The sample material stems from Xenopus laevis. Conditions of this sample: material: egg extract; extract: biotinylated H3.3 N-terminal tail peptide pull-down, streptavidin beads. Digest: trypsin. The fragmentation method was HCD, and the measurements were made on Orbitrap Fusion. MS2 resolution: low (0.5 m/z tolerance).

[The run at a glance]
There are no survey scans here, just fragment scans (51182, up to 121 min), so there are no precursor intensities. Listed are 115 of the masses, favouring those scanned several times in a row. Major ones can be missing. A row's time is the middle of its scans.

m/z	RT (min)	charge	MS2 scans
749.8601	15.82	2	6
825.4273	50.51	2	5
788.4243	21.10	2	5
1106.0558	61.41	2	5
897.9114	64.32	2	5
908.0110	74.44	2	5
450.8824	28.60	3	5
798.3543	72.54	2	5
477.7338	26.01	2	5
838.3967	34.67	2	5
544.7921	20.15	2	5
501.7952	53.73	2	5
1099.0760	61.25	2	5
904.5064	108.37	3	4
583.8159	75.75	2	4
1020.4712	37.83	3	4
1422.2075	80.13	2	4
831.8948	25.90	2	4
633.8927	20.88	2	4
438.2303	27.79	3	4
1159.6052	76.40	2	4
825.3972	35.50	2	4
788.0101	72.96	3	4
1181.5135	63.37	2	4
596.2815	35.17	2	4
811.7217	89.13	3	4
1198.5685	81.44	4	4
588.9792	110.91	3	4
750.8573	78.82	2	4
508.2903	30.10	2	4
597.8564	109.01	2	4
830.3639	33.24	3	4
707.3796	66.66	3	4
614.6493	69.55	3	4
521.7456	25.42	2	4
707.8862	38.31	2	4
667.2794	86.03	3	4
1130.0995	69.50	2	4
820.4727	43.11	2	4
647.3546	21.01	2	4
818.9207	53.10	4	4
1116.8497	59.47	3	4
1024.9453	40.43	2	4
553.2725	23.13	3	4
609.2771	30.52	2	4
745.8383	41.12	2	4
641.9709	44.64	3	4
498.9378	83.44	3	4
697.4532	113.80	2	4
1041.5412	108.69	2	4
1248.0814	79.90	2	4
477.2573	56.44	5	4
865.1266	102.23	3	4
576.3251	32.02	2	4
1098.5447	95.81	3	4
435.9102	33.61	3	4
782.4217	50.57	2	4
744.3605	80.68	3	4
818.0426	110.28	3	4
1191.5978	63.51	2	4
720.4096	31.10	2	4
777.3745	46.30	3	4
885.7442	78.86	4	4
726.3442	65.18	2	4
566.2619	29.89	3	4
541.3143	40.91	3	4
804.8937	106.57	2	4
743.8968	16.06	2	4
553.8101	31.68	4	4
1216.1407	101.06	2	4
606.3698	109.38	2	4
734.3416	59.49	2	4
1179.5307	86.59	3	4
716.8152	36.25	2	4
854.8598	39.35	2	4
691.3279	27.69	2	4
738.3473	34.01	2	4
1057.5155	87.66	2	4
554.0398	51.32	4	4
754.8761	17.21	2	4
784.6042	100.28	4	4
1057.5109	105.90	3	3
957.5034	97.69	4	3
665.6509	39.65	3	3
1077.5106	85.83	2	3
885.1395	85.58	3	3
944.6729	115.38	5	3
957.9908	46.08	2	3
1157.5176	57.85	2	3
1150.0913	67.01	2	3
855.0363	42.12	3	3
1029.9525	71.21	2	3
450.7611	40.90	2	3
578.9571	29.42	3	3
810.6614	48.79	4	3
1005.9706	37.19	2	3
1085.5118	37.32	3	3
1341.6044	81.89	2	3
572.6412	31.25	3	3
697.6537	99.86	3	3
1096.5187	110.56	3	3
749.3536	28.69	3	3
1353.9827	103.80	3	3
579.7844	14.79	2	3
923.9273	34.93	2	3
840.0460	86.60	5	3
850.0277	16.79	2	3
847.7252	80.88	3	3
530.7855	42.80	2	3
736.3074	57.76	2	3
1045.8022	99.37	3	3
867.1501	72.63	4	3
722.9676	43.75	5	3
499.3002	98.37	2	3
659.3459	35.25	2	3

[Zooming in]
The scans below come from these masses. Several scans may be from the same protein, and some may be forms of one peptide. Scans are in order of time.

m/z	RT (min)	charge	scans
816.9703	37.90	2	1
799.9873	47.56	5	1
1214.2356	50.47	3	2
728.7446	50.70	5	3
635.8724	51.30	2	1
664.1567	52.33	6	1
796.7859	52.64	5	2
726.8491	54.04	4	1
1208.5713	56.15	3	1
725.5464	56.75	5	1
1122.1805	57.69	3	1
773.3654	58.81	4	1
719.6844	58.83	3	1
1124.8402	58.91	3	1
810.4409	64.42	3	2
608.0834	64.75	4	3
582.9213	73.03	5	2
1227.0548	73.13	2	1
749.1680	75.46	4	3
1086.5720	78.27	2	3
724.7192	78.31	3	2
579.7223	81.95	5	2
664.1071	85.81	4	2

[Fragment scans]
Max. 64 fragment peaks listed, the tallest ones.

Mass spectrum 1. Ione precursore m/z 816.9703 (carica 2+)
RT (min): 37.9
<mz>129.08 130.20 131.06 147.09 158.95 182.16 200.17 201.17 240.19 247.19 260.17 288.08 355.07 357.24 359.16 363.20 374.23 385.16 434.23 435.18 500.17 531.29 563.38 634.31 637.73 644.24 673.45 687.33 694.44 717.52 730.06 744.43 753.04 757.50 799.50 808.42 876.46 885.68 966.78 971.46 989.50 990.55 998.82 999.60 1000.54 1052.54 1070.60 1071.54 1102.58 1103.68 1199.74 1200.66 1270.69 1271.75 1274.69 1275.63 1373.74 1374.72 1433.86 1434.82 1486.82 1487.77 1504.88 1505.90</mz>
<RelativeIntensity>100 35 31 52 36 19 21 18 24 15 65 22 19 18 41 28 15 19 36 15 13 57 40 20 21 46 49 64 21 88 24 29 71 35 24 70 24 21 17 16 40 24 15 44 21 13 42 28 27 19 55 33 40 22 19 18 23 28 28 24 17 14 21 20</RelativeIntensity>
Marked peaks: 147.09: y1 +K, 260.17: y2 +I, 359.16: y3 +V, 531.29: y5 +GD, 644.24: y6 +L, 757.50: y7 +I, 885.68: y8 +K, 999.60: y9 +N, 1070.60: y10 +A, 1199.74: y11 +E, 1270.69: y12 +A, 1433.86: y13 +Y, 717.52: y13²⁺, 1504.88: y14 +A, 753.04: y14²⁺, 200.17: b2 +KA, 363.20: b3 +Y, 434.23: b4 +A, 563.38: b5 +E, 634.31: b6 +A, 876.46: b8 +NK, 989.50: b9 +I, 1102.58: b10 +L, 1274.69: b12 +GD, 1373.74: b13 +V, 687.33: b13²⁺, 1486.82: b14 +I, 129.08: y1-H2O, 1052.54: y10-H2O, 182.16: b2-H2O, 971.46: b9-H2O, 808.42: p-H2O²⁺, 990.55: b9 13C, 1000.54: y9 13C, 1071.54: y10 13C, 1103.68: b10 13C, 1200.66: y11 13C, 1271.75: y12 13C, 1275.63: b12 13C, 1434.82: y13 13C, 1505.90: y14 13C
Call: KAYAEANKILGDVIK (confident)
Source protein: Pyruvate carboxylase (LOC108715122, A0A1L8GCZ4)

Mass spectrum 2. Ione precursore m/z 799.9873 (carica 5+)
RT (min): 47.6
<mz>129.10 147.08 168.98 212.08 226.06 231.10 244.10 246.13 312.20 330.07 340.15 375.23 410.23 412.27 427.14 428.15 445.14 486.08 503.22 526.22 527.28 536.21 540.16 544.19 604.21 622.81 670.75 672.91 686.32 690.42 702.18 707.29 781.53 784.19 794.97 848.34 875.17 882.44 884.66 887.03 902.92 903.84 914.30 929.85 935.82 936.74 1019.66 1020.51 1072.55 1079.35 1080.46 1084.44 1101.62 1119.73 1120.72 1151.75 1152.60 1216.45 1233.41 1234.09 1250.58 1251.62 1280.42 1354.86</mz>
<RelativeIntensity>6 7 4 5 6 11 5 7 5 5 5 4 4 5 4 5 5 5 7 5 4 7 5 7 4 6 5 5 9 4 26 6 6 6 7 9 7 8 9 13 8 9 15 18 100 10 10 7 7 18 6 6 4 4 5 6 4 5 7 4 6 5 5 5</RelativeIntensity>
Marked peaks: 147.08: y1 +K, 246.13: y2 +V, 375.23: y3 +E, 503.22: y4 +K, 1119.73: y10, 781.53: y14²⁺, 935.82: y25³⁺, 330.07: b4, 445.14: b5 +D, 544.19: b6 +V, 707.29: b7 +Y, 1079.35: b10 +ENE, 702.18: b14²⁺, 848.34: b16²⁺ +QY, 129.10: y1-H2O, 1101.62: y10-H2O, 427.14: b5-H2O, 428.15: b5-NH3, 526.22: b6-H2O, 231.10: a3, 929.85: y25-NH3³⁺ or y25-H2O³⁺
Call: SGNADVYENEIPGGQYTNLHFQAHSM(ox)GLGNKFKEVK (fairly confident)
Source protein: Pyruvate carboxylase (LOC108715122, A0A1L8GCZ4)

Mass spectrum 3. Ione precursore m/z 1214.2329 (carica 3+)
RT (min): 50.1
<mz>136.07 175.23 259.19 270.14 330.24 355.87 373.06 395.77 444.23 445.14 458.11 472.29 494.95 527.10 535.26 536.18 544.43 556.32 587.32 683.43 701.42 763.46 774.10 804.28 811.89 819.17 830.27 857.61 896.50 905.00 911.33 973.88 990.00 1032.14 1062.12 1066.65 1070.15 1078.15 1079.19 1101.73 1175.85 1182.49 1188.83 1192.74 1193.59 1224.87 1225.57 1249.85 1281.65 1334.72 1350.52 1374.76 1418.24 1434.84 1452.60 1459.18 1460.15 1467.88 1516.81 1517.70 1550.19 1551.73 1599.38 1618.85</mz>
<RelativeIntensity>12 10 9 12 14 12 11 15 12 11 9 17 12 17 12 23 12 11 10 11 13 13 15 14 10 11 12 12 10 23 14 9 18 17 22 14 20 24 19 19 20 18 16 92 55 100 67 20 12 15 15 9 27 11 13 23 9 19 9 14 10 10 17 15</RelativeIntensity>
Marked peaks: 536.18: y4, 763.46: y7 +GLG, 1334.72: y12, 1618.85: y14 +HF, 973.88: y17²⁺ +TNL, 1224.87: y22²⁺, 1281.65: y23²⁺ +I, 259.19: b3 +SGN, 1192.74: b11, 527.10: b6-NH3, 819.17: b8-NH3, 1467.88: y26²⁺ or b27²⁺, 136.07: imm. Y, 1193.59: b11 13C
Call: SGNADVYENEIPGGQYTNLHFQ(deam)AHSM(ox)GLGNKFK (leaning); or SGNADVYENEIPGGQYTNLHFQAHSM(ox)GLGN(deam)KFK (doubtful)
Same sequence; the site is what is uncertain.
Source protein: Pyruvate carboxylase (LOC108715122, A0A1L8GCZ4), if the peptide is right

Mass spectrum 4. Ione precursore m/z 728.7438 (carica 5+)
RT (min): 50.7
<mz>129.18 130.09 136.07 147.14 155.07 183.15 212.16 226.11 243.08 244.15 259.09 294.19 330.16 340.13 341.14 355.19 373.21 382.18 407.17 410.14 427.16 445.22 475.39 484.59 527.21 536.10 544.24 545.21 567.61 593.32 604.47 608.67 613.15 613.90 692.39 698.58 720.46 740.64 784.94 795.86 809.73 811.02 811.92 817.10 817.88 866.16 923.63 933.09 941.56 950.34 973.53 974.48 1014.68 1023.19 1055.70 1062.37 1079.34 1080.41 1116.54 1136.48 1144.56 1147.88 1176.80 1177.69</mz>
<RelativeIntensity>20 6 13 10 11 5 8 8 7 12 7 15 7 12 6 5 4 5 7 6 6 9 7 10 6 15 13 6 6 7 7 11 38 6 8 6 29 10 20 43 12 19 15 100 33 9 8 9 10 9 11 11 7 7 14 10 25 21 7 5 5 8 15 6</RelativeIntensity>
Relative to scan 2, this peptide measures about 356.22 Da lighter. The peaks in common include scan 2's b4, b5, b6, b10 and y1. Moved by the same mass, divided by the ion's charge: that scan's y25³⁺ to 817.10 (y22³⁺ here).
Marked peaks: 147.14: y1 +K, 294.19: y2 +F, 536.10: y4 +NK, 593.32: y5 +G, 382.18: y7²⁺ +GL, 866.16: y15²⁺, 973.53: y17²⁺ +TN, 817.10: y22³⁺, 259.09: b3 +SGN, 330.16: b4 +A, 445.22: b5 +D, 544.24: b6 +V, 950.34: b9 +YEN, 1079.34: b10 +E, 129.18: y1-H2O, 427.16: b5-H2O, 527.21: b6-NH3, 1062.37: b10-NH3, 136.07: imm. Y, 545.21: b6 13C
Call: SGNADVYENEIPGGQYTNLHFQAHSM(ox)GLGNKFK (confident)
Source protein: Pyruvate carboxylase (LOC108715122, A0A1L8GCZ4)

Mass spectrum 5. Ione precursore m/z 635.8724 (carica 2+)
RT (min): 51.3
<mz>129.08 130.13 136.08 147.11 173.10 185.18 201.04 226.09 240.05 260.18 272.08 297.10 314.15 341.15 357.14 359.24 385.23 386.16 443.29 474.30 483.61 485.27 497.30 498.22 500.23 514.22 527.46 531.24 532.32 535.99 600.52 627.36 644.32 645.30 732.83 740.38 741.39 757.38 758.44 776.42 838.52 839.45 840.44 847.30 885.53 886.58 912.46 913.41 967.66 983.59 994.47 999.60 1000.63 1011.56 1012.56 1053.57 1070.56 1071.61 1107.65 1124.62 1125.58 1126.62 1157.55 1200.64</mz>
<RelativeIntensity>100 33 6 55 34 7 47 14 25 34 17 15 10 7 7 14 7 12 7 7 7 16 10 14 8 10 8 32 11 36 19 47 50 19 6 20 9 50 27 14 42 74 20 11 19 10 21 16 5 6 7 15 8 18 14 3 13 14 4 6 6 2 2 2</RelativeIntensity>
Relative to scan 1, the neutral mass is about 362.20 Da lighter. The peaks in common include scan 1's y2, y3, y5, y6, y7, y8, y9 and y10. Shifted by that mass: scan 1's b5 to 201.04 (b2 here), b6 to 272.08 (b3 here), b8 to 514.22 (b5 here), b10 to 740.38 (b7 here), b12 to 912.46 (b9 here).
Marked peaks: 147.11: y1 +K, 260.18: y2 +I, 359.24: y3 +V, 474.30: y4 +D, 531.24: y5 +G, 644.32: y6 +L, 757.38: y7 +I, 885.53: y8 +K, 443.29: y8²⁺, 999.60: y9 +N, 500.23: y9²⁺, 1070.56: y10 +A, 535.99: y10²⁺, 600.52: y11²⁺ +E, 201.04: b2 +AE, 272.08: b3 +A, 386.16: b4 +N, 514.22: b5 +K, 740.38: b7 +IL, 912.46: b9 +GD, 1011.56: b10 +V, 1124.62: b11 +I, 129.08: y1-H2O, 341.15: y3-H2O, 1053.57: y10-NH3, 994.47: b10-NH3, 1107.65: b11-NH3, 173.10: a2, 983.59: a10, 497.30: b5-NH3 or b10-H2O²⁺, 532.32: y5 13C, 645.30: y6 13C, 741.39: b7 13C, 758.44: y7 13C, 886.58: y8 13C, 913.41: b9 13C, 1000.63: y9 13C, 1012.56: b10 13C
Call: AEANKILGDVIK (confident)
Source protein: Pyruvate carboxylase (LOC108715122, A0A1L8GCZ4)

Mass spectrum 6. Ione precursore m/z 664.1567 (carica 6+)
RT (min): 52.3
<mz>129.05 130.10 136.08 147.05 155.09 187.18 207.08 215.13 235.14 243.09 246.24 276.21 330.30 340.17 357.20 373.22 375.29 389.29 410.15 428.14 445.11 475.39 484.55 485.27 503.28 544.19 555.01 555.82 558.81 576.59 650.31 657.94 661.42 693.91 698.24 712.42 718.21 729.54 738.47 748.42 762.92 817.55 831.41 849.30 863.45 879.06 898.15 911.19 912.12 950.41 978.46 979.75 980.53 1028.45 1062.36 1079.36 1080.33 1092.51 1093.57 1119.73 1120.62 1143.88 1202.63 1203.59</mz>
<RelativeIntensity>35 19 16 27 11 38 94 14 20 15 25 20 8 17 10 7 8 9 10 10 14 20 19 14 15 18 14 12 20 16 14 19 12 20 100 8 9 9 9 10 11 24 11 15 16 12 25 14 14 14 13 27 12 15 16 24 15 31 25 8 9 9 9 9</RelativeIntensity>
Against scan 2, the neutral mass is about 16.00 Da lighter. Recurring here: scan 2's b5, b6, b10, y1, y2, y3, y4 and y10.
Marked peaks: 147.05: y1 +K, 246.24: y2 +V, 375.29: y3 +E, 503.28: y4 +K, 650.31: y5 +F, 475.39: y8²⁺ +GNK, 1119.73: y10 +GL, 979.75: y17²⁺, 1143.88: y20²⁺ +TNL, 762.92: y20³⁺, 879.06: y23³⁺ +GQY, 330.30: b4, 445.11: b5 +D, 544.19: b6 +V, 950.41: b9 +YEN, 1079.36: b10 +E, 129.05: y1-H2O, 357.20: y3-H2O, 485.27: y4-H2O, 428.14: b5-NH3, 661.42: p-H2O⁶⁺, 136.08: imm. Y, 1080.33: b10 13C
Call: SGNADVYENEIPGGQYTNLHFQAHSMGLGNKFKEVK (confident)
Source protein: Pyruvate carboxylase (LOC108715122, A0A1L8GCZ4)

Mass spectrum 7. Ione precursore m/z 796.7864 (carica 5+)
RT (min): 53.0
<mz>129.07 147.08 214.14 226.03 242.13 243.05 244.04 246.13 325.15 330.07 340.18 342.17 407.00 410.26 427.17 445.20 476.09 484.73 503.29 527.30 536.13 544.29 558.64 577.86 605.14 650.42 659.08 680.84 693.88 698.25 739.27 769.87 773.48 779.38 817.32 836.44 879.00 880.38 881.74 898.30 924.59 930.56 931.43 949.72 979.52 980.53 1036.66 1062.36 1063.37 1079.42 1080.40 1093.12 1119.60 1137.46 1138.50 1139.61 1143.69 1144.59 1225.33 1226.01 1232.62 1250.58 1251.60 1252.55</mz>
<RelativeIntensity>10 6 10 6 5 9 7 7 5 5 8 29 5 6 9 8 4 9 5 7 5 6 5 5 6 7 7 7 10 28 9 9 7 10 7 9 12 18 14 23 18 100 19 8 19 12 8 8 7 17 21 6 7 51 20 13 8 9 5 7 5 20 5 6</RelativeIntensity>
Same neutral mass as scan 6, in a different charge state. The peaks in common include that scan's y1, y2, y4, y5, y10, y17²⁺, y20²⁺ and y23³⁺.
Marked peaks: 147.08: y1 +K, 246.13: y2 +V, 503.29: y4 +KE, 650.42: y5 +F, 949.72: y8 +GNK, 1119.60: y10 +GL, 1250.58: y11 +M, 773.48: y14²⁺ +AHS, 979.52: y17²⁺ +HFQ, 1093.12: y19²⁺ +NL, 1143.69: y20²⁺ +T, 1225.33: y21²⁺ +Y, 817.32: y21³⁺, 879.00: y23³⁺ +GQ, 930.56: y25³⁺ +PG, 330.07: b4, 445.20: b5 +D, 544.29: b6 +V, 836.44: b8 +YE, 1079.42: b10 +NE, 1080.40: b20²⁺, 881.74: b24³⁺, 129.07: y1-H2O, 1232.62: y11-H2O, 242.13: b3-NH3, 427.17: b5-H2O, 527.30: b6-NH3, 1251.60: y11 13C
Call: SGNADVYENEIPGGQYTNLHFQAHSMGLGNKFKEVK (confident)
Source protein: Pyruvate carboxylase (LOC108715122, A0A1L8GCZ4)

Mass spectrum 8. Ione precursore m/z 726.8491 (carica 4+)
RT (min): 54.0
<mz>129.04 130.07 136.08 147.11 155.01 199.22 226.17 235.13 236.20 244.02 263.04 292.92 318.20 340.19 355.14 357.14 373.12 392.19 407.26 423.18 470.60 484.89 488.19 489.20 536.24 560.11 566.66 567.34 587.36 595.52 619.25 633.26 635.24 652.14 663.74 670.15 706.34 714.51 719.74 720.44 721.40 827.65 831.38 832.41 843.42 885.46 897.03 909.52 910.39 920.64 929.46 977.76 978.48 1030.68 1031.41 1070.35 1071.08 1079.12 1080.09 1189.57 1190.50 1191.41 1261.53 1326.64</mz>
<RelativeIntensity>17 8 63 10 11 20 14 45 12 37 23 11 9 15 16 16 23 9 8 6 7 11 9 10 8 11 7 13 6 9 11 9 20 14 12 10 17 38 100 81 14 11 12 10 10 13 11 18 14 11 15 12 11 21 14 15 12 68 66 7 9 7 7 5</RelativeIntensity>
Marked peaks: 147.11: y1 +K, 318.20: y3 +GN, 488.19: y5 +GL, 619.25: y6 +M, 706.34: y7 +S, 843.42: y8 +H, 1189.57: y11 +FQA, 595.52: y11²⁺, 1326.64: y12 +H, 720.44: y13²⁺ +L, 909.52: y16²⁺ +YTN, 1030.68: y19²⁺ +GGQ, 1079.12: y20²⁺ +P, 719.74: y20³⁺, 263.04: b2 +VY, 392.19: b3 +E, 635.24: b5 +NE, 423.18: b7²⁺ +IP, 1031.41: b18²⁺, 129.04: y1-H2O, 489.20: b4-NH3, 885.46: b8-NH3, 235.13: a2, 136.08: imm. Y
Call: VYENEIPGGQYTNLHFQAHSMGLGNK (confident)
Source protein: Pyruvate carboxylase (LOC108715122, A0A1L8GCZ4)

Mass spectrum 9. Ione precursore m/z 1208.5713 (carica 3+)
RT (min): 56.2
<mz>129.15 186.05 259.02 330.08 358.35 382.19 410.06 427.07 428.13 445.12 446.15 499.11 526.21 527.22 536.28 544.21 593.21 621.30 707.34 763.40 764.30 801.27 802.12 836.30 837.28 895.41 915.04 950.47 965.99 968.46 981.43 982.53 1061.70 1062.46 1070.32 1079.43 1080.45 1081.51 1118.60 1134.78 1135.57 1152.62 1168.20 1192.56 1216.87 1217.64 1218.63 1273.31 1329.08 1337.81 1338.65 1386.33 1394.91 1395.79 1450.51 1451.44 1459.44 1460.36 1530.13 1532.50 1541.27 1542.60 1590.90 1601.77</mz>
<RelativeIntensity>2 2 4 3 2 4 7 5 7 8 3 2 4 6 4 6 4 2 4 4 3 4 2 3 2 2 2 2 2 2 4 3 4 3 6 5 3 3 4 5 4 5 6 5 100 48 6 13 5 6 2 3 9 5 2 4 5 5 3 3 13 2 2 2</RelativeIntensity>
Against scan 4, this peptide measures about 15.99 Da lighter. The peaks in common include that scan's b4, b5, b6, b9, b10, y4, y5 and y7²⁺.
Marked peaks: 536.28: y4, 593.21: y5 +G, 763.40: y7 +GL, 382.19: y7²⁺, 981.43: y9 +SM, 1118.60: y10 +H, 1168.20: y21²⁺, 1216.87: y22²⁺ +P, 1273.31: y23²⁺ +I, 1337.81: y24²⁺ +E, 1394.91: y25²⁺ +N, 259.02: b3 +SGN, 330.08: b4 +A, 445.12: b5 +D, 544.21: b6 +V, 707.34: b7 +Y, 836.30: b8 +E, 950.47: b9 +N, 1079.43: b10 +E, 1192.56: b11 +I, 129.15: y1-H2O, 427.07: b5-H2O, 428.13: b5-NH3, 526.21: b6-H2O, 527.22: b6-NH3, 446.15: b5 13C, 837.28: b8 13C, 982.53: y9 13C
Call: SGNADVYENEIPGGQYTNLHFQAHSMGLGNKFK (confident)
Source protein: Pyruvate carboxylase (LOC108715122, A0A1L8GCZ4)

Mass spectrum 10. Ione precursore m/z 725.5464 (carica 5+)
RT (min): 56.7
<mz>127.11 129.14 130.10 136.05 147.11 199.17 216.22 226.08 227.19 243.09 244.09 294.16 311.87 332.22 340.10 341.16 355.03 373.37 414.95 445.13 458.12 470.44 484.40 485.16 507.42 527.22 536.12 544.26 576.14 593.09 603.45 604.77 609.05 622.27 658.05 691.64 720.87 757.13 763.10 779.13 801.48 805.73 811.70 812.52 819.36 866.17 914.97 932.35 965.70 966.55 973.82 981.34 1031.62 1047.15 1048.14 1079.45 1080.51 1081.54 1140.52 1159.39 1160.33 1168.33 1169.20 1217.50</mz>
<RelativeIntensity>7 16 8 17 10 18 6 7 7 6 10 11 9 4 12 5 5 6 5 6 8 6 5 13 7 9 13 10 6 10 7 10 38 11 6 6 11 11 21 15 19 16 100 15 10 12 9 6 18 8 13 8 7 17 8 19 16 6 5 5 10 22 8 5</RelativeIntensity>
Same neutral mass as scan 9, in a different charge state. Shared peaks include that scan's b5, b6, b10, y4, y5, y7, y9 and y21²⁺.
Marked peaks: 147.11: y1 +K, 294.16: y2 +F, 536.12: y4 +NK, 593.09: y5 +G, 763.10: y7 +GL, 981.34: y9 +SM, 801.48: y14²⁺, 914.97: y16²⁺ +NL, 965.70: y17²⁺ +T, 1047.15: y18²⁺ +Y, 1168.33: y21²⁺ +GGQ, 779.13: y21³⁺, 811.70: y22³⁺ +P, 445.13: b5, 544.26: b6 +V, 1079.45: b10, 576.14: y5-NH3, 311.87: b4-H2O, 932.35: b9-H2O, 136.05: imm. Y
Call: SGNADVYENEIPGGQYTNLHFQAHSMGLGNKFK (confident)
Source protein: Pyruvate carboxylase (LOC108715122, A0A1L8GCZ4)

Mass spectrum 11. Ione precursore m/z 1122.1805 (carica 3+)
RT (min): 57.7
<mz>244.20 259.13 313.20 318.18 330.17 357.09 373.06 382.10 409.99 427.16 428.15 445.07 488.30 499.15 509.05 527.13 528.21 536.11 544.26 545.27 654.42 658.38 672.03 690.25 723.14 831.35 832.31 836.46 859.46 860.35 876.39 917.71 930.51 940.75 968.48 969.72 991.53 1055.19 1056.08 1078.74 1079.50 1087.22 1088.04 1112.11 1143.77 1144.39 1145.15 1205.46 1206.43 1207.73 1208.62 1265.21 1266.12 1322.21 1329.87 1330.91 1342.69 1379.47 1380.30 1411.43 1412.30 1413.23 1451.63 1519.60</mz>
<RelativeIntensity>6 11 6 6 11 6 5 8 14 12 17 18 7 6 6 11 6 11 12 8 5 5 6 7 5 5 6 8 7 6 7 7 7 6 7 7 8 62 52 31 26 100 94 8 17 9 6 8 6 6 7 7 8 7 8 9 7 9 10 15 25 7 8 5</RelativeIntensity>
Against scan 4, the neutral mass is about 275.16 Da lighter. Recurring here: that scan's b3, b4, b5 and b6. Shifted by that mass: scan 4's y5 to 318.18 (y3 here).
Marked peaks: 318.18: y3 +GNK, 488.30: y5 +GL, 859.46: y8 +HSM(ox), 930.51: y9 +A, 1205.46: y11 +FQ, 1342.69: y12 +H, 672.03: y12²⁺, 917.71: y16²⁺, 1087.22: y20²⁺, 1143.77: y21²⁺ +I, 1265.21: y23²⁺ +NE, 1329.87: y24²⁺ +E, 1411.43: y25²⁺ +Y, 259.13: b3 +SGN, 330.17: b4 +A, 445.07: b5 +D, 544.26: b6 +V, 1322.21: b24²⁺, 244.20: y2-NH3, 313.20: b4-NH3, 427.16: b5-H2O, 428.15: b5-NH3, 690.25: b7-NH3, 1206.43: y11 13C
Call: SGNADVYENEIPGGQYTNLHFQAHSM(ox)GLGNK (confident)
Source protein: Pyruvate carboxylase (LOC108715122, A0A1L8GCZ4)

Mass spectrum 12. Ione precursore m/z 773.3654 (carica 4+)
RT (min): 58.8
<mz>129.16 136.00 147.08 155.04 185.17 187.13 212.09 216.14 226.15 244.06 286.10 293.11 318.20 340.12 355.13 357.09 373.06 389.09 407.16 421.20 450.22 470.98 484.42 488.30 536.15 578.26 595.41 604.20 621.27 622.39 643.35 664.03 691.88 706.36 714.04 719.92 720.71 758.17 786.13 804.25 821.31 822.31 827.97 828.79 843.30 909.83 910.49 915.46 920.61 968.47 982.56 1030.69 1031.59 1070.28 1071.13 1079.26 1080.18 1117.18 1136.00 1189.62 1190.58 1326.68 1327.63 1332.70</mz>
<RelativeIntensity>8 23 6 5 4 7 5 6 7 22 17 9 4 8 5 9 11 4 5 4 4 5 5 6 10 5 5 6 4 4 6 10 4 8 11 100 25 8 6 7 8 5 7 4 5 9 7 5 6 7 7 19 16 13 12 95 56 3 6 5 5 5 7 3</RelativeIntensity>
Compared with scan 8, this peptide measures about 186.07 Da heavier. Recurring here: that scan's y8, y11, y11²⁺, y12, y16²⁺, y19²⁺, y20²⁺ and y20³⁺. Moved by the same mass: scan 8's b3 to 578.26 (b5 here), b5 to 821.31 (b7 here).
Marked peaks: 147.08: y1 +K, 318.20: y3 +GN, 488.30: y5 +GL, 706.36: y7 +SM, 843.30: y8 +H, 1189.62: y11 +FQA, 595.41: y11²⁺, 1326.68: y12 +H, 664.03: y12²⁺, 827.97: y15²⁺ +TNL, 909.83: y16²⁺ +Y, 1030.69: y19²⁺ +GGQ, 1079.26: y20²⁺ +P, 719.92: y20³⁺, 187.13: b2 +AD, 286.10: b3 +V, 578.26: b5 +YE, 821.31: b7 +NE, 129.16: y1-H2O, 244.06: y2-NH3, 804.25: b7-NH3, 714.04: y20-H2O³⁺ or y20-NH3³⁺, 1070.28: y20-H2O²⁺ or b10-H2O, 136.00: imm. Y, 822.31: b7 13C
Call: ADVYENEIPGGQYTNLHFQAHSMGLGNK (confident)
Source protein: Pyruvate carboxylase (LOC108715122, A0A1L8GCZ4)

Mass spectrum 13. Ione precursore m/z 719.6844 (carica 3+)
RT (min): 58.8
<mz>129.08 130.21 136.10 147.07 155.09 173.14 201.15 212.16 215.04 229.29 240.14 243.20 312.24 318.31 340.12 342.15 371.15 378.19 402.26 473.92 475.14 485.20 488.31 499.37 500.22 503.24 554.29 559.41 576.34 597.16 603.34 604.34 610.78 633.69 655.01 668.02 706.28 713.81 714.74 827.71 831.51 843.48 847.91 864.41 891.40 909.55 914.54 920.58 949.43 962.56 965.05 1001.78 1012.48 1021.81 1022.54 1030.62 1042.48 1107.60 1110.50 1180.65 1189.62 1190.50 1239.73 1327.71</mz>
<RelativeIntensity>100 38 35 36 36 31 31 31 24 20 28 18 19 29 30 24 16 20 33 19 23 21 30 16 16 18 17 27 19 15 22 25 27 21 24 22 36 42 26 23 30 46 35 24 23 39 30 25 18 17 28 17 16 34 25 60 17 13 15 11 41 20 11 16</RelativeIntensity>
Relative to scan 8, this peptide measures about 747.34 Da lighter. The peaks in common include scan 8's y1, y3, y5, y7, y8, y11, y16²⁺ and y19²⁺.
Marked peaks: 147.07: y1 +K, 318.31: y3 +GN, 488.31: y5 +GL, 706.28: y7 +SM, 843.48: y8 +H, 914.54: y9 +A, 1042.48: y10 +Q, 1189.62: y11 +F, 909.55: y16²⁺, 1030.62: y19²⁺ +GGQ, 155.09: b2 +PG, 212.16: b3 +G, 340.12: b4 +Q, 503.24: b5 +Y, 604.34: b6 +T, 831.51: b8 +NL, 920.58: b17²⁺, 949.43: b18²⁺ +G, 129.08: y1-H2O, 243.20: y2-H2O, 655.01: y12-H2O²⁺, 312.24: a4, 576.34: a6 or b16³⁺, 713.81: p-H2O³⁺, 136.10: imm. Y, 1190.50: y11 13C
Call: PGGQYTNLHFQAHSMGLGNK (confident)
Source protein: Pyruvate carboxylase (LOC108715122, A0A1L8GCZ4)

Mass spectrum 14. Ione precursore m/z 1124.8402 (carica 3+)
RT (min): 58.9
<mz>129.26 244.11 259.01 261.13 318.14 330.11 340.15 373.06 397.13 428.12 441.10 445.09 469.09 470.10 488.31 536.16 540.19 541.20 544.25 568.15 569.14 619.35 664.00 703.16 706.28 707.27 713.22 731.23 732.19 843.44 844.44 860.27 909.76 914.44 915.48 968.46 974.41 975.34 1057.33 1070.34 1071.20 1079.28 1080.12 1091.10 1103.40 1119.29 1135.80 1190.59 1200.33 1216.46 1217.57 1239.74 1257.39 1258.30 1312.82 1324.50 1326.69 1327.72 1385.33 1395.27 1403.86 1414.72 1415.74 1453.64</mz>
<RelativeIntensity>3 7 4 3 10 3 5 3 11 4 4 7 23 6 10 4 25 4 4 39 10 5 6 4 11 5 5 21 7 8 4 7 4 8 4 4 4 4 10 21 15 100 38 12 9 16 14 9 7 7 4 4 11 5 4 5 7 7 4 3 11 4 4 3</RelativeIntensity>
Relative to scan 11, the neutral mass is about 7.98 Da heavier. Recurring here: scan 11's b3, b4, y3 and y5.
Marked peaks: 261.13: y2 +NK, 318.14: y3 +G, 488.31: y5 +GL, 619.35: y6 +M, 706.28: y7 +S, 843.44: y8 +H, 914.44: y9 +A, 1326.69: y12 +HFQ, 664.00: y12²⁺, 1079.28: y20²⁺, 1135.80: y21²⁺ +I, 1200.33: y22²⁺ +E, 1257.39: y23²⁺ +N, 259.01: b3 +SGN, 330.11: b4 +A, 469.09: b5 +D(al), 568.15: b6 +V, 731.23: b7 +Y, 860.27: b8 +E, 974.41: b9 +N, 1103.40: b10 +E, 1216.46: b11 +I, 244.11: y2-NH3, 713.22: b7-H2O, 441.10: a5, 540.19: a6, 470.10: b5 13C, 569.14: b6 13C, 707.27: y7 13C, 732.19: b7 13C, 844.44: y8 13C, 915.48: y9 13C, 1217.57: b11 13C, 1327.72: y12 13C
Call: SGNADVYENEIPGGQYTNLHFQAHSMGLGNK with an aluminium ion in place of three protons (+23.958 Da) (unlocalised) (fairly confident)
Source protein: Pyruvate carboxylase (LOC108715122, A0A1L8GCZ4)

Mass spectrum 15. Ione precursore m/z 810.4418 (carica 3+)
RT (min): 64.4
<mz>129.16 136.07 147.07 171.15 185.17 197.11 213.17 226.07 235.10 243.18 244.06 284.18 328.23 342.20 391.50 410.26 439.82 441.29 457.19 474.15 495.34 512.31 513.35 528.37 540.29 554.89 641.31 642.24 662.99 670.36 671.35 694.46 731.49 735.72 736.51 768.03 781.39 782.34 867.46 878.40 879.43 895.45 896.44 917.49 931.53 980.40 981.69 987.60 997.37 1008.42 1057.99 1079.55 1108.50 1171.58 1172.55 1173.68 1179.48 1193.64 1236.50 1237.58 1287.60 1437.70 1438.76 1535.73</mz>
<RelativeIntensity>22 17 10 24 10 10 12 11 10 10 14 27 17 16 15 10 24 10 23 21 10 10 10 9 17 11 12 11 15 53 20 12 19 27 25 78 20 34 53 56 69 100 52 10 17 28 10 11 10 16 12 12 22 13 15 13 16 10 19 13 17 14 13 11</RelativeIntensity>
Marked peaks: 147.07: y1 +K, 731.49: y6, 931.53: y8 +SI, 1193.64: y10 +DF, 670.36: y11²⁺ +M(ox), 1437.70: y12 +P, 768.03: y13²⁺ +P, 512.31: y13³⁺, 987.60: y18²⁺, 243.18: b2 +IE, 782.34: b8, 895.45: b9 +L, 1236.50: b12 +PPM(ox), 878.40: b9-NH3, 867.46: a9, 896.44: b9 13C, 1237.58: b12 13C, 1438.76: y12 13C
Call: IEGRPGATLPPM(ox)DFSILETKLK (confident)
Source protein: Pyruvate carboxylase (LOC108715122, A0A1L8GCZ4)

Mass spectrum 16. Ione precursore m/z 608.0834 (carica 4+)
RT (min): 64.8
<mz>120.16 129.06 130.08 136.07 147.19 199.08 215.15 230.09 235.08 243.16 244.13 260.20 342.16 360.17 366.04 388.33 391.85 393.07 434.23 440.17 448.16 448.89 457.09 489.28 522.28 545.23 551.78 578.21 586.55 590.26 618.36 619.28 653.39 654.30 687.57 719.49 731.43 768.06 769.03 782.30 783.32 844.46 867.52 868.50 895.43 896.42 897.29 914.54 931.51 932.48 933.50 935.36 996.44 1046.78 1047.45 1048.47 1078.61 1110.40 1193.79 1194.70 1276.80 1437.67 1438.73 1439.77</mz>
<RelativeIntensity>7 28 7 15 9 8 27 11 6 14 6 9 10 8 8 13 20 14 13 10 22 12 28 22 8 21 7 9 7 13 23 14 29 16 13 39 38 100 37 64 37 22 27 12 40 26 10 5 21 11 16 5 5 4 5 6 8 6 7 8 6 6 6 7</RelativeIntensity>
Same neutral mass as scan 15, in a different charge state and at about the same time. Recurring here: that scan's b8, b9, y1, y6, y8, y10, y12 and y13²⁺.
Marked peaks: 147.19: y1 +K, 260.20: y2 +L, 388.33: y3 +K, 489.28: y4 +T, 618.36: y5 +E, 731.43: y6 +L, 844.46: y7 +I, 931.51: y8 +S, 1078.61: y9 +F, 1193.79: y10 +D, 1437.67: y12 +PM(ox), 719.49: y12²⁺, 768.06: y13²⁺ +P, 243.16: b2 +IE, 782.30: b8, 391.85: b8²⁺, 895.43: b9 +L, 448.16: b9²⁺, 545.23: b11²⁺ +PP, 129.06: y1-H2O, 914.54: y8-NH3, 215.15: a2, 120.16: imm. F, 783.32: b8 13C, 896.42: b9 13C, 932.48: y8 13C, 1438.73: y12 13C
Call: IEGRPGATLPPM(ox)DFSILETKLK (confident)
Source protein: Pyruvate carboxylase (LOC108715122, A0A1L8GCZ4)

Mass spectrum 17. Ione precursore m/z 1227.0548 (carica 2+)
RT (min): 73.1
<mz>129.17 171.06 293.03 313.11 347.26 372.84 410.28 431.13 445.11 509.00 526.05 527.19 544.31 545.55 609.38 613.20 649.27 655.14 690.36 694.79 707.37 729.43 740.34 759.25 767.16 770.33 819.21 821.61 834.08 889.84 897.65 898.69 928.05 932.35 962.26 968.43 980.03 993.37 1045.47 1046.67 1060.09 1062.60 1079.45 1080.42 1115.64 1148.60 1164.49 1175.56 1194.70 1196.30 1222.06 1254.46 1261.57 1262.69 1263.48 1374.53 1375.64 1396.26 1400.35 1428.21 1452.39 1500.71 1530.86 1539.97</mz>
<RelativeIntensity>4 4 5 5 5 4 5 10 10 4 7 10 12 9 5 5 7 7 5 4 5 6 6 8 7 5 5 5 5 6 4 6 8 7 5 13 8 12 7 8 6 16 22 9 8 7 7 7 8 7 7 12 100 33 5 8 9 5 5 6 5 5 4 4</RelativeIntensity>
Relative to scan 9, this peptide measures about 1170.60 Da lighter. The peaks in common include that scan's b5, b7 and b10.
Marked peaks: 431.13: y3 +HFQ, 759.25: y6 +TNL, 1164.49: y10, 1261.57: y11 +P, 1374.53: y12 +I, 445.11: b5, 707.37: b7 +VY, 1079.45: b10 +ENE, 129.17: y1-H2O, 313.11: b4-NH3, 690.36: b7-NH3, 819.21: b8-NH3, 932.35: b9-H2O, 1175.56: b11-NH3, 1375.64: a14, 527.19: b6-NH3 or y4-NH3, 544.31: y4 or b6, 1062.60: y18²⁺ or b10-NH3, 1080.42: b10 13C, 1262.69: y11 13C
Call: SGNADVYENEIPGGQYTNLHFQ (fairly confident)
Source protein: Pyruvate carboxylase (LOC108715122, A0A1L8GCZ4)

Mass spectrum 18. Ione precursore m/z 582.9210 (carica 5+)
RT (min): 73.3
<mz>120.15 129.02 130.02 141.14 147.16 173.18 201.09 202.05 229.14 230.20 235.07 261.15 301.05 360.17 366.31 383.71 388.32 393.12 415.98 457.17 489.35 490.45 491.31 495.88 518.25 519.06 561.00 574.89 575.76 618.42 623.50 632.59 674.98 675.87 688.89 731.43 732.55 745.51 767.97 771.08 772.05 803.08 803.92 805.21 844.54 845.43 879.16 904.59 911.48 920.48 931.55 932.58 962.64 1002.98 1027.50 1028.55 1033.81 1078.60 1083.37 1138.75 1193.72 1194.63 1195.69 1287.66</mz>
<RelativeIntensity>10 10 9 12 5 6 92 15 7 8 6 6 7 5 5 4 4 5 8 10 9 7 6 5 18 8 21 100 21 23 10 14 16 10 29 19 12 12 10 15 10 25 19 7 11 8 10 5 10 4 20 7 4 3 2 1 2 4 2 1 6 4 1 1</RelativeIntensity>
Relative to scan 16, the neutral mass is about 481.26 Da heavier. The peaks in common include that scan's y4, y5, y6, y7, y8, y9, y10 and y13²⁺. Shifted by that mass, divided by the ion's charge: scan 16's b8²⁺ to 632.59 (b12²⁺ here), b9²⁺ to 688.89 (b13²⁺ here).
Marked peaks: 147.16: y1 +K, 388.32: y3 +KL, 489.35: y4 +T, 618.42: y5 +E, 731.43: y6 +L, 366.31: y6²⁺, 844.54: y7 +I, 931.55: y8 +S, 1078.60: y9 +F, 1193.72: y10 +D, 767.97: y13²⁺ +PPM(ox), 229.14: b2 +DL, 632.59: b12²⁺, 688.89: b13²⁺ +L, 129.02: y1-H2O, 920.48: b8-NH3, 201.09: a2, 120.15: imm. F, 732.55: y6 13C, 932.58: y8 13C, 1194.63: y10 13C
Call: DLPRIEGRPGATLPPM(ox)DFSILETKLK (confident)
Source protein: Pyruvate carboxylase (LOC108715122, A0A1L8GCZ4)

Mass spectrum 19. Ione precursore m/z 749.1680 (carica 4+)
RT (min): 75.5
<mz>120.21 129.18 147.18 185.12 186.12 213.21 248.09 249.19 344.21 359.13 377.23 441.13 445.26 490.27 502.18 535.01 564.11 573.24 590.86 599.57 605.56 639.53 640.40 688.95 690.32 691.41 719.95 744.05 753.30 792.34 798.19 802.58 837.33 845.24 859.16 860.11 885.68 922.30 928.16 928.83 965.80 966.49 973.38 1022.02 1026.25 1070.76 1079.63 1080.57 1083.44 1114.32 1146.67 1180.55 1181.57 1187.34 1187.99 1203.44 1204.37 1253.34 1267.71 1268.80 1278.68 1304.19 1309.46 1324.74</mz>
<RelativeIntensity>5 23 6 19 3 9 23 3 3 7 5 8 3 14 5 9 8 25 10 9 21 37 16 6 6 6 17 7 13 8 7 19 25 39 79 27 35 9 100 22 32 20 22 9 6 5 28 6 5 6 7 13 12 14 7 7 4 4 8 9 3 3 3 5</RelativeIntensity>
Marked peaks: 147.18: y1 +K, 248.09: y2 +T, 377.23: y3 +E, 490.27: y4 +L, 690.32: y6 +SI, 837.33: y7 +F, 1083.44: y9 +MD, 1180.55: y10 +P, 590.86: y10²⁺, 213.21: b2 +VL, 802.58: b15²⁺, 573.24: b16³⁺ +L, 605.56: b17³⁺ +P, 1022.02: b19²⁺ +PM, 719.95: b20³⁺ +D, 1309.46: b24²⁺, 129.18: y1-H2O, 359.13: y3-H2O, 1187.34: b22-H2O²⁺, 185.12: a2, 639.53: b11²⁺ or y11²⁺, 859.16: b16²⁺ or y16²⁺, 928.16: y25³⁺ or y17-H2O²⁺, 965.80: y18²⁺ or y26³⁺, 120.21: imm. F, 1181.57: y10 13C
Call: VLKDLPRIEGRPGATLPPMDFSILETK (confident)
Source protein: Pyruvate carboxylase (LOC108715122, A0A1L8GCZ4)

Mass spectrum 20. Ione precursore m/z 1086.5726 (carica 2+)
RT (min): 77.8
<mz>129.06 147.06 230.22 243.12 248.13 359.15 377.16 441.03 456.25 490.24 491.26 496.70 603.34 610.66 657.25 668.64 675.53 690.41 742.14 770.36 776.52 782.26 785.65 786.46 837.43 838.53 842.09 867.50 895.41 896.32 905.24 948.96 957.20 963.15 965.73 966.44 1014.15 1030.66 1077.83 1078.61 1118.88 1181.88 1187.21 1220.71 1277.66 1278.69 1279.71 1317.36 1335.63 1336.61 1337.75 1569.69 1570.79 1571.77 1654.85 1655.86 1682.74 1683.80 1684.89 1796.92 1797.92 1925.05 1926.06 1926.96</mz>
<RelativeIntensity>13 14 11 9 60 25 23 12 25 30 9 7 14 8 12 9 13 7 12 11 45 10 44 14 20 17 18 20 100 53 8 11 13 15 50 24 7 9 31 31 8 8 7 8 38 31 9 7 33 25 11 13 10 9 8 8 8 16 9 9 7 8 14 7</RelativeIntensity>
Against scan 19, this peptide measures about 821.51 Da lighter. The peaks in common include scan 19's y1, y2, y3, y4, y6 and y7.
Marked peaks: 147.06: y1 +K, 248.13: y2 +T, 377.16: y3 +E, 490.24: y4 +L, 603.34: y5 +I, 690.41: y6 +S, 837.43: y7 +F, 1277.66: y11, 965.73: y18²⁺, 243.12: b2 +IE, 456.25: b4 +GR, 895.41: b9, 496.70: b10²⁺ +P, 1220.71: b12 +PM, 1335.63: b13 +D, 1569.69: b15 +FS, 785.65: b15²⁺, 1682.74: b16 +I, 842.09: b16²⁺, 1925.05: b18 +LE, 963.15: b18²⁺, 129.06: y1-H2O, 359.15: y3-H2O, 776.52: b15-H2O²⁺, 867.50: a9, 1654.85: a16, 782.26: b8 or y14²⁺, 1077.83: p-H2O²⁺, 491.26: y4 13C, 896.32: b9 13C, 1278.69: y11 13C, 1336.61: b13 13C, 1570.79: b15 13C
Call: IEGRPGATLPPMDFSILETK (confident)
Source protein: Pyruvate carboxylase (LOC108715122, A0A1L8GCZ4)

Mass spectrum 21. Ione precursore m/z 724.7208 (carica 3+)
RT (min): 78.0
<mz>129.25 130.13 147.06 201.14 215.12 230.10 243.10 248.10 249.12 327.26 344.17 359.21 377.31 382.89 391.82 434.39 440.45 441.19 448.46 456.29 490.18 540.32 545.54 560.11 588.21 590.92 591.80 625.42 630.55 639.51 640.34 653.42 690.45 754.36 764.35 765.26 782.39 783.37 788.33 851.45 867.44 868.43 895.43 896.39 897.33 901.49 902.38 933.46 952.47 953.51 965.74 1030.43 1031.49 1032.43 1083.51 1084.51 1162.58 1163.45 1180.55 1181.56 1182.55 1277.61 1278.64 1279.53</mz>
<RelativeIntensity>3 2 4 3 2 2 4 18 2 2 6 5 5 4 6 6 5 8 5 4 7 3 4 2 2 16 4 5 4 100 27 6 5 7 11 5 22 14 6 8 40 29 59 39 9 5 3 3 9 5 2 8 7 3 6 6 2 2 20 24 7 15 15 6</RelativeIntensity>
The same neutral mass as scan 20, in a different charge state and at about the same time. Shared peaks include that scan's b4, b9, y1, y2, y3, y4, y6 and y11.
Marked peaks: 147.06: y1 +K, 248.10: y2 +T, 377.31: y3 +E, 490.18: y4 +L, 690.45: y6 +SI, 952.47: y8 +DF, 1083.51: y9 +M, 1180.55: y10 +P, 590.92: y10²⁺, 1277.61: y11 +P, 639.51: y11²⁺, 1030.43: y19²⁺, 243.10: b2 +IE, 456.29: b4 +GR, 782.39: b8, 391.82: b8²⁺, 895.43: b9 +L, 230.10: y2-H2O, 359.21: y3-H2O, 1162.58: y10-H2O, 764.35: b8-H2O, 215.12: a2, 754.36: a8, 867.44: a9, 783.37: b8 13C, 896.39: b9 13C, 953.51: y8 13C, 1278.64: y11 13C
Call: IEGRPGATLPPMDFSILETK (confident)
Source protein: Pyruvate carboxylase (LOC108715122, A0A1L8GCZ4)

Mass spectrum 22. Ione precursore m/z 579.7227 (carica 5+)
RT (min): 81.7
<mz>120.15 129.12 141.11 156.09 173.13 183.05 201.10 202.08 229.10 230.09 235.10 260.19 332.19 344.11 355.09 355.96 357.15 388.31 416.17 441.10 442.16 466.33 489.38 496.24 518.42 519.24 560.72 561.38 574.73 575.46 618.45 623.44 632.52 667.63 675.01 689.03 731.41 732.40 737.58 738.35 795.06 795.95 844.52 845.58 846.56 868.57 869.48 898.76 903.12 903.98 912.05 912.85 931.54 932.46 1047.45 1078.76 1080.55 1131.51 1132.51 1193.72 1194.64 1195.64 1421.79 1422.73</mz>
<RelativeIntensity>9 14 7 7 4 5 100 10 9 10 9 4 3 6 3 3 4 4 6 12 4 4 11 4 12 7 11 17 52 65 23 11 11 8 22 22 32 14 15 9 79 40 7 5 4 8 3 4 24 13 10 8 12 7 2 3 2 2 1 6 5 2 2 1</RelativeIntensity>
Relative to scan 18, this peptide measures about 15.99 Da lighter. The peaks in common include scan 18's y3, y4, y5, y6, y7, y8, y9 and y10.
Marked peaks: 260.19: y2 +LK, 388.31: y3 +K, 489.38: y4 +T, 618.45: y5 +E, 731.41: y6 +L, 844.52: y7 +I, 931.54: y8 +S, 466.33: y8²⁺, 1078.76: y9 +F, 1193.72: y10 +D, 1421.79: y12 +PM, 229.10: b2 +DL, 632.52: b12²⁺, 689.03: b13²⁺ +L, 737.58: b14²⁺ +P, 129.12: y1-H2O, 623.44: b12-H2O²⁺, 201.10: a2, 120.15: imm. F, 732.40: y6 13C, 932.46: y8 13C, 1422.73: y12 13C
Call: DLPRIEGRPGATLPPMDFSILETKLK (confident)
Source protein: Pyruvate carboxylase (LOC108715122, A0A1L8GCZ4)

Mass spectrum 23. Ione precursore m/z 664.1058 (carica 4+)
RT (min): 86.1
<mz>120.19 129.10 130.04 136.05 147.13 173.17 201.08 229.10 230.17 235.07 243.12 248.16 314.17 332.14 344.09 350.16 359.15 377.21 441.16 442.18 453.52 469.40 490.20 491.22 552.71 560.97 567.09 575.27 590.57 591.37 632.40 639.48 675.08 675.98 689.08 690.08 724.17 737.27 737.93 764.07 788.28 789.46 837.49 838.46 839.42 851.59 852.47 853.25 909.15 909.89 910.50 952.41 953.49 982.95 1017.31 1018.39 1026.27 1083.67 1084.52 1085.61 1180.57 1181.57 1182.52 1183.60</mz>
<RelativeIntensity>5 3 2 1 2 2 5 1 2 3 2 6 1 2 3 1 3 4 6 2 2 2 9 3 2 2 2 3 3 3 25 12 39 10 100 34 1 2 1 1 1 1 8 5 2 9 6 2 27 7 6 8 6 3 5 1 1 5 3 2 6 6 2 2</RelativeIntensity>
Against scan 22, this peptide measures about 241.18 Da lighter. The peaks in common include that scan's b12²⁺ and b13²⁺. Shifted by that mass: scan 22's y3 to 147.13 (y1 here), y4 to 248.16 (y2 here), y5 to 377.21 (y3 here), y6 to 490.20 (y4 here), y9 to 837.49 (y7 here).
Marked peaks: 147.13: y1 +K, 248.16: y2 +T, 377.21: y3 +E, 490.20: y4 +L, 837.49: y7 +FSI, 952.41: y8 +D, 1083.67: y9 +M, 1180.57: y10 +P, 639.48: y11²⁺ +P, 469.40: b8²⁺, 632.40: b12²⁺, 689.08: b13²⁺ +L, 851.59: b16²⁺ +PPM, 909.15: b17²⁺ +D, 129.10: y1-H2O, 359.15: y3-H2O, 201.08: a2, 120.19: imm. F, 491.22: y4 13C, 838.46: y7 13C, 953.49: y8 13C, 1084.52: y9 13C, 1181.57: y10 13C
Call: DLPRIEGRPGATLPPMDFSILETK (confident)
Source protein: Pyruvate carboxylase (LOC108715122, A0A1L8GCZ4)

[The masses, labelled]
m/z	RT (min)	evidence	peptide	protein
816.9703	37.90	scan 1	KAYAEANKILGDVIK	Pyruvate carboxylase (A0A1L8GCZ4)
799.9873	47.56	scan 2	SGNADVYENEIPGGQYTNLHFQAHSM(ox)GLGNKFKEVK	Pyruvate carboxylase (A0A1L8GCZ4)
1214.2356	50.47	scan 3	SGNADVYENEIPGGQYTNLHFQ(deam)AHSM(ox)GLGNKFK (uncertain)	Pyruvate carboxylase (A0A1L8GCZ4), if the peptide is right
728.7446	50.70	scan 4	SGNADVYENEIPGGQYTNLHFQAHSM(ox)GLGNKFK	Pyruvate carboxylase (A0A1L8GCZ4)
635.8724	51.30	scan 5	AEANKILGDVIK	Pyruvate carboxylase (A0A1L8GCZ4)
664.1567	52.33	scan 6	SGNADVYENEIPGGQYTNLHFQAHSMGLGNKFKEVK	Pyruvate carboxylase (A0A1L8GCZ4)
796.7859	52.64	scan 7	SGNADVYENEIPGGQYTNLHFQAHSMGLGNKFKEVK	Pyruvate carboxylase (A0A1L8GCZ4)
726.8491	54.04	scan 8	VYENEIPGGQYTNLHFQAHSMGLGNK	Pyruvate carboxylase (A0A1L8GCZ4)
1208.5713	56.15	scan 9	SGNADVYENEIPGGQYTNLHFQAHSMGLGNKFK	Pyruvate carboxylase (A0A1L8GCZ4)
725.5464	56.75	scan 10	SGNADVYENEIPGGQYTNLHFQAHSMGLGNKFK	Pyruvate carboxylase (A0A1L8GCZ4)
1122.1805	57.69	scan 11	SGNADVYENEIPGGQYTNLHFQAHSM(ox)GLGNK	Pyruvate carboxylase (A0A1L8GCZ4)
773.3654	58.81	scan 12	ADVYENEIPGGQYTNLHFQAHSMGLGNK	Pyruvate carboxylase (A0A1L8GCZ4)
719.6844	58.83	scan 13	PGGQYTNLHFQAHSMGLGNK	Pyruvate carboxylase (A0A1L8GCZ4)
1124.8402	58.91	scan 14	SGNADVYENEIPGGQYTNLHFQAHSMGLGNK + an aluminium ion in place of three protons (+23.958 Da) (site open)	Pyruvate carboxylase (A0A1L8GCZ4)
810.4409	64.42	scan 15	IEGRPGATLPPM(ox)DFSILETKLK	Pyruvate carboxylase (A0A1L8GCZ4)
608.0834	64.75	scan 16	IEGRPGATLPPM(ox)DFSILETKLK	Pyruvate carboxylase (A0A1L8GCZ4)
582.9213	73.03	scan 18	DLPRIEGRPGATLPPM(ox)DFSILETKLK	Pyruvate carboxylase (A0A1L8GCZ4)
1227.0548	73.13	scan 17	SGNADVYENEIPGGQYTNLHFQ	Pyruvate carboxylase (A0A1L8GCZ4)
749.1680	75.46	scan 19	VLKDLPRIEGRPGATLPPMDFSILETK	Pyruvate carboxylase (A0A1L8GCZ4)
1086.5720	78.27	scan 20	IEGRPGATLPPMDFSILETK	Pyruvate carboxylase (A0A1L8GCZ4)
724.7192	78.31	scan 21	IEGRPGATLPPMDFSILETK	Pyruvate carboxylase (A0A1L8GCZ4)
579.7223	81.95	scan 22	DLPRIEGRPGATLPPMDFSILETKLK	Pyruvate carboxylase (A0A1L8GCZ4)
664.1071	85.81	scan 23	DLPRIEGRPGATLPPMDFSILETK	Pyruvate carboxylase (A0A1L8GCZ4)

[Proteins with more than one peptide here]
- Scans 1, 2, 4, 5, 6, 7, 8, 9, 10, 11, 12, 13, 14, 15, 16, 17, 18, 19, 20, 21, 22 and 23: 14 peptides of Pyruvate carboxylase (LOC108715122, A0A1L8GCZ4). These scans cover residues 856-906 and 967-995 of its 1177 residues. Scan 3 may belong here too.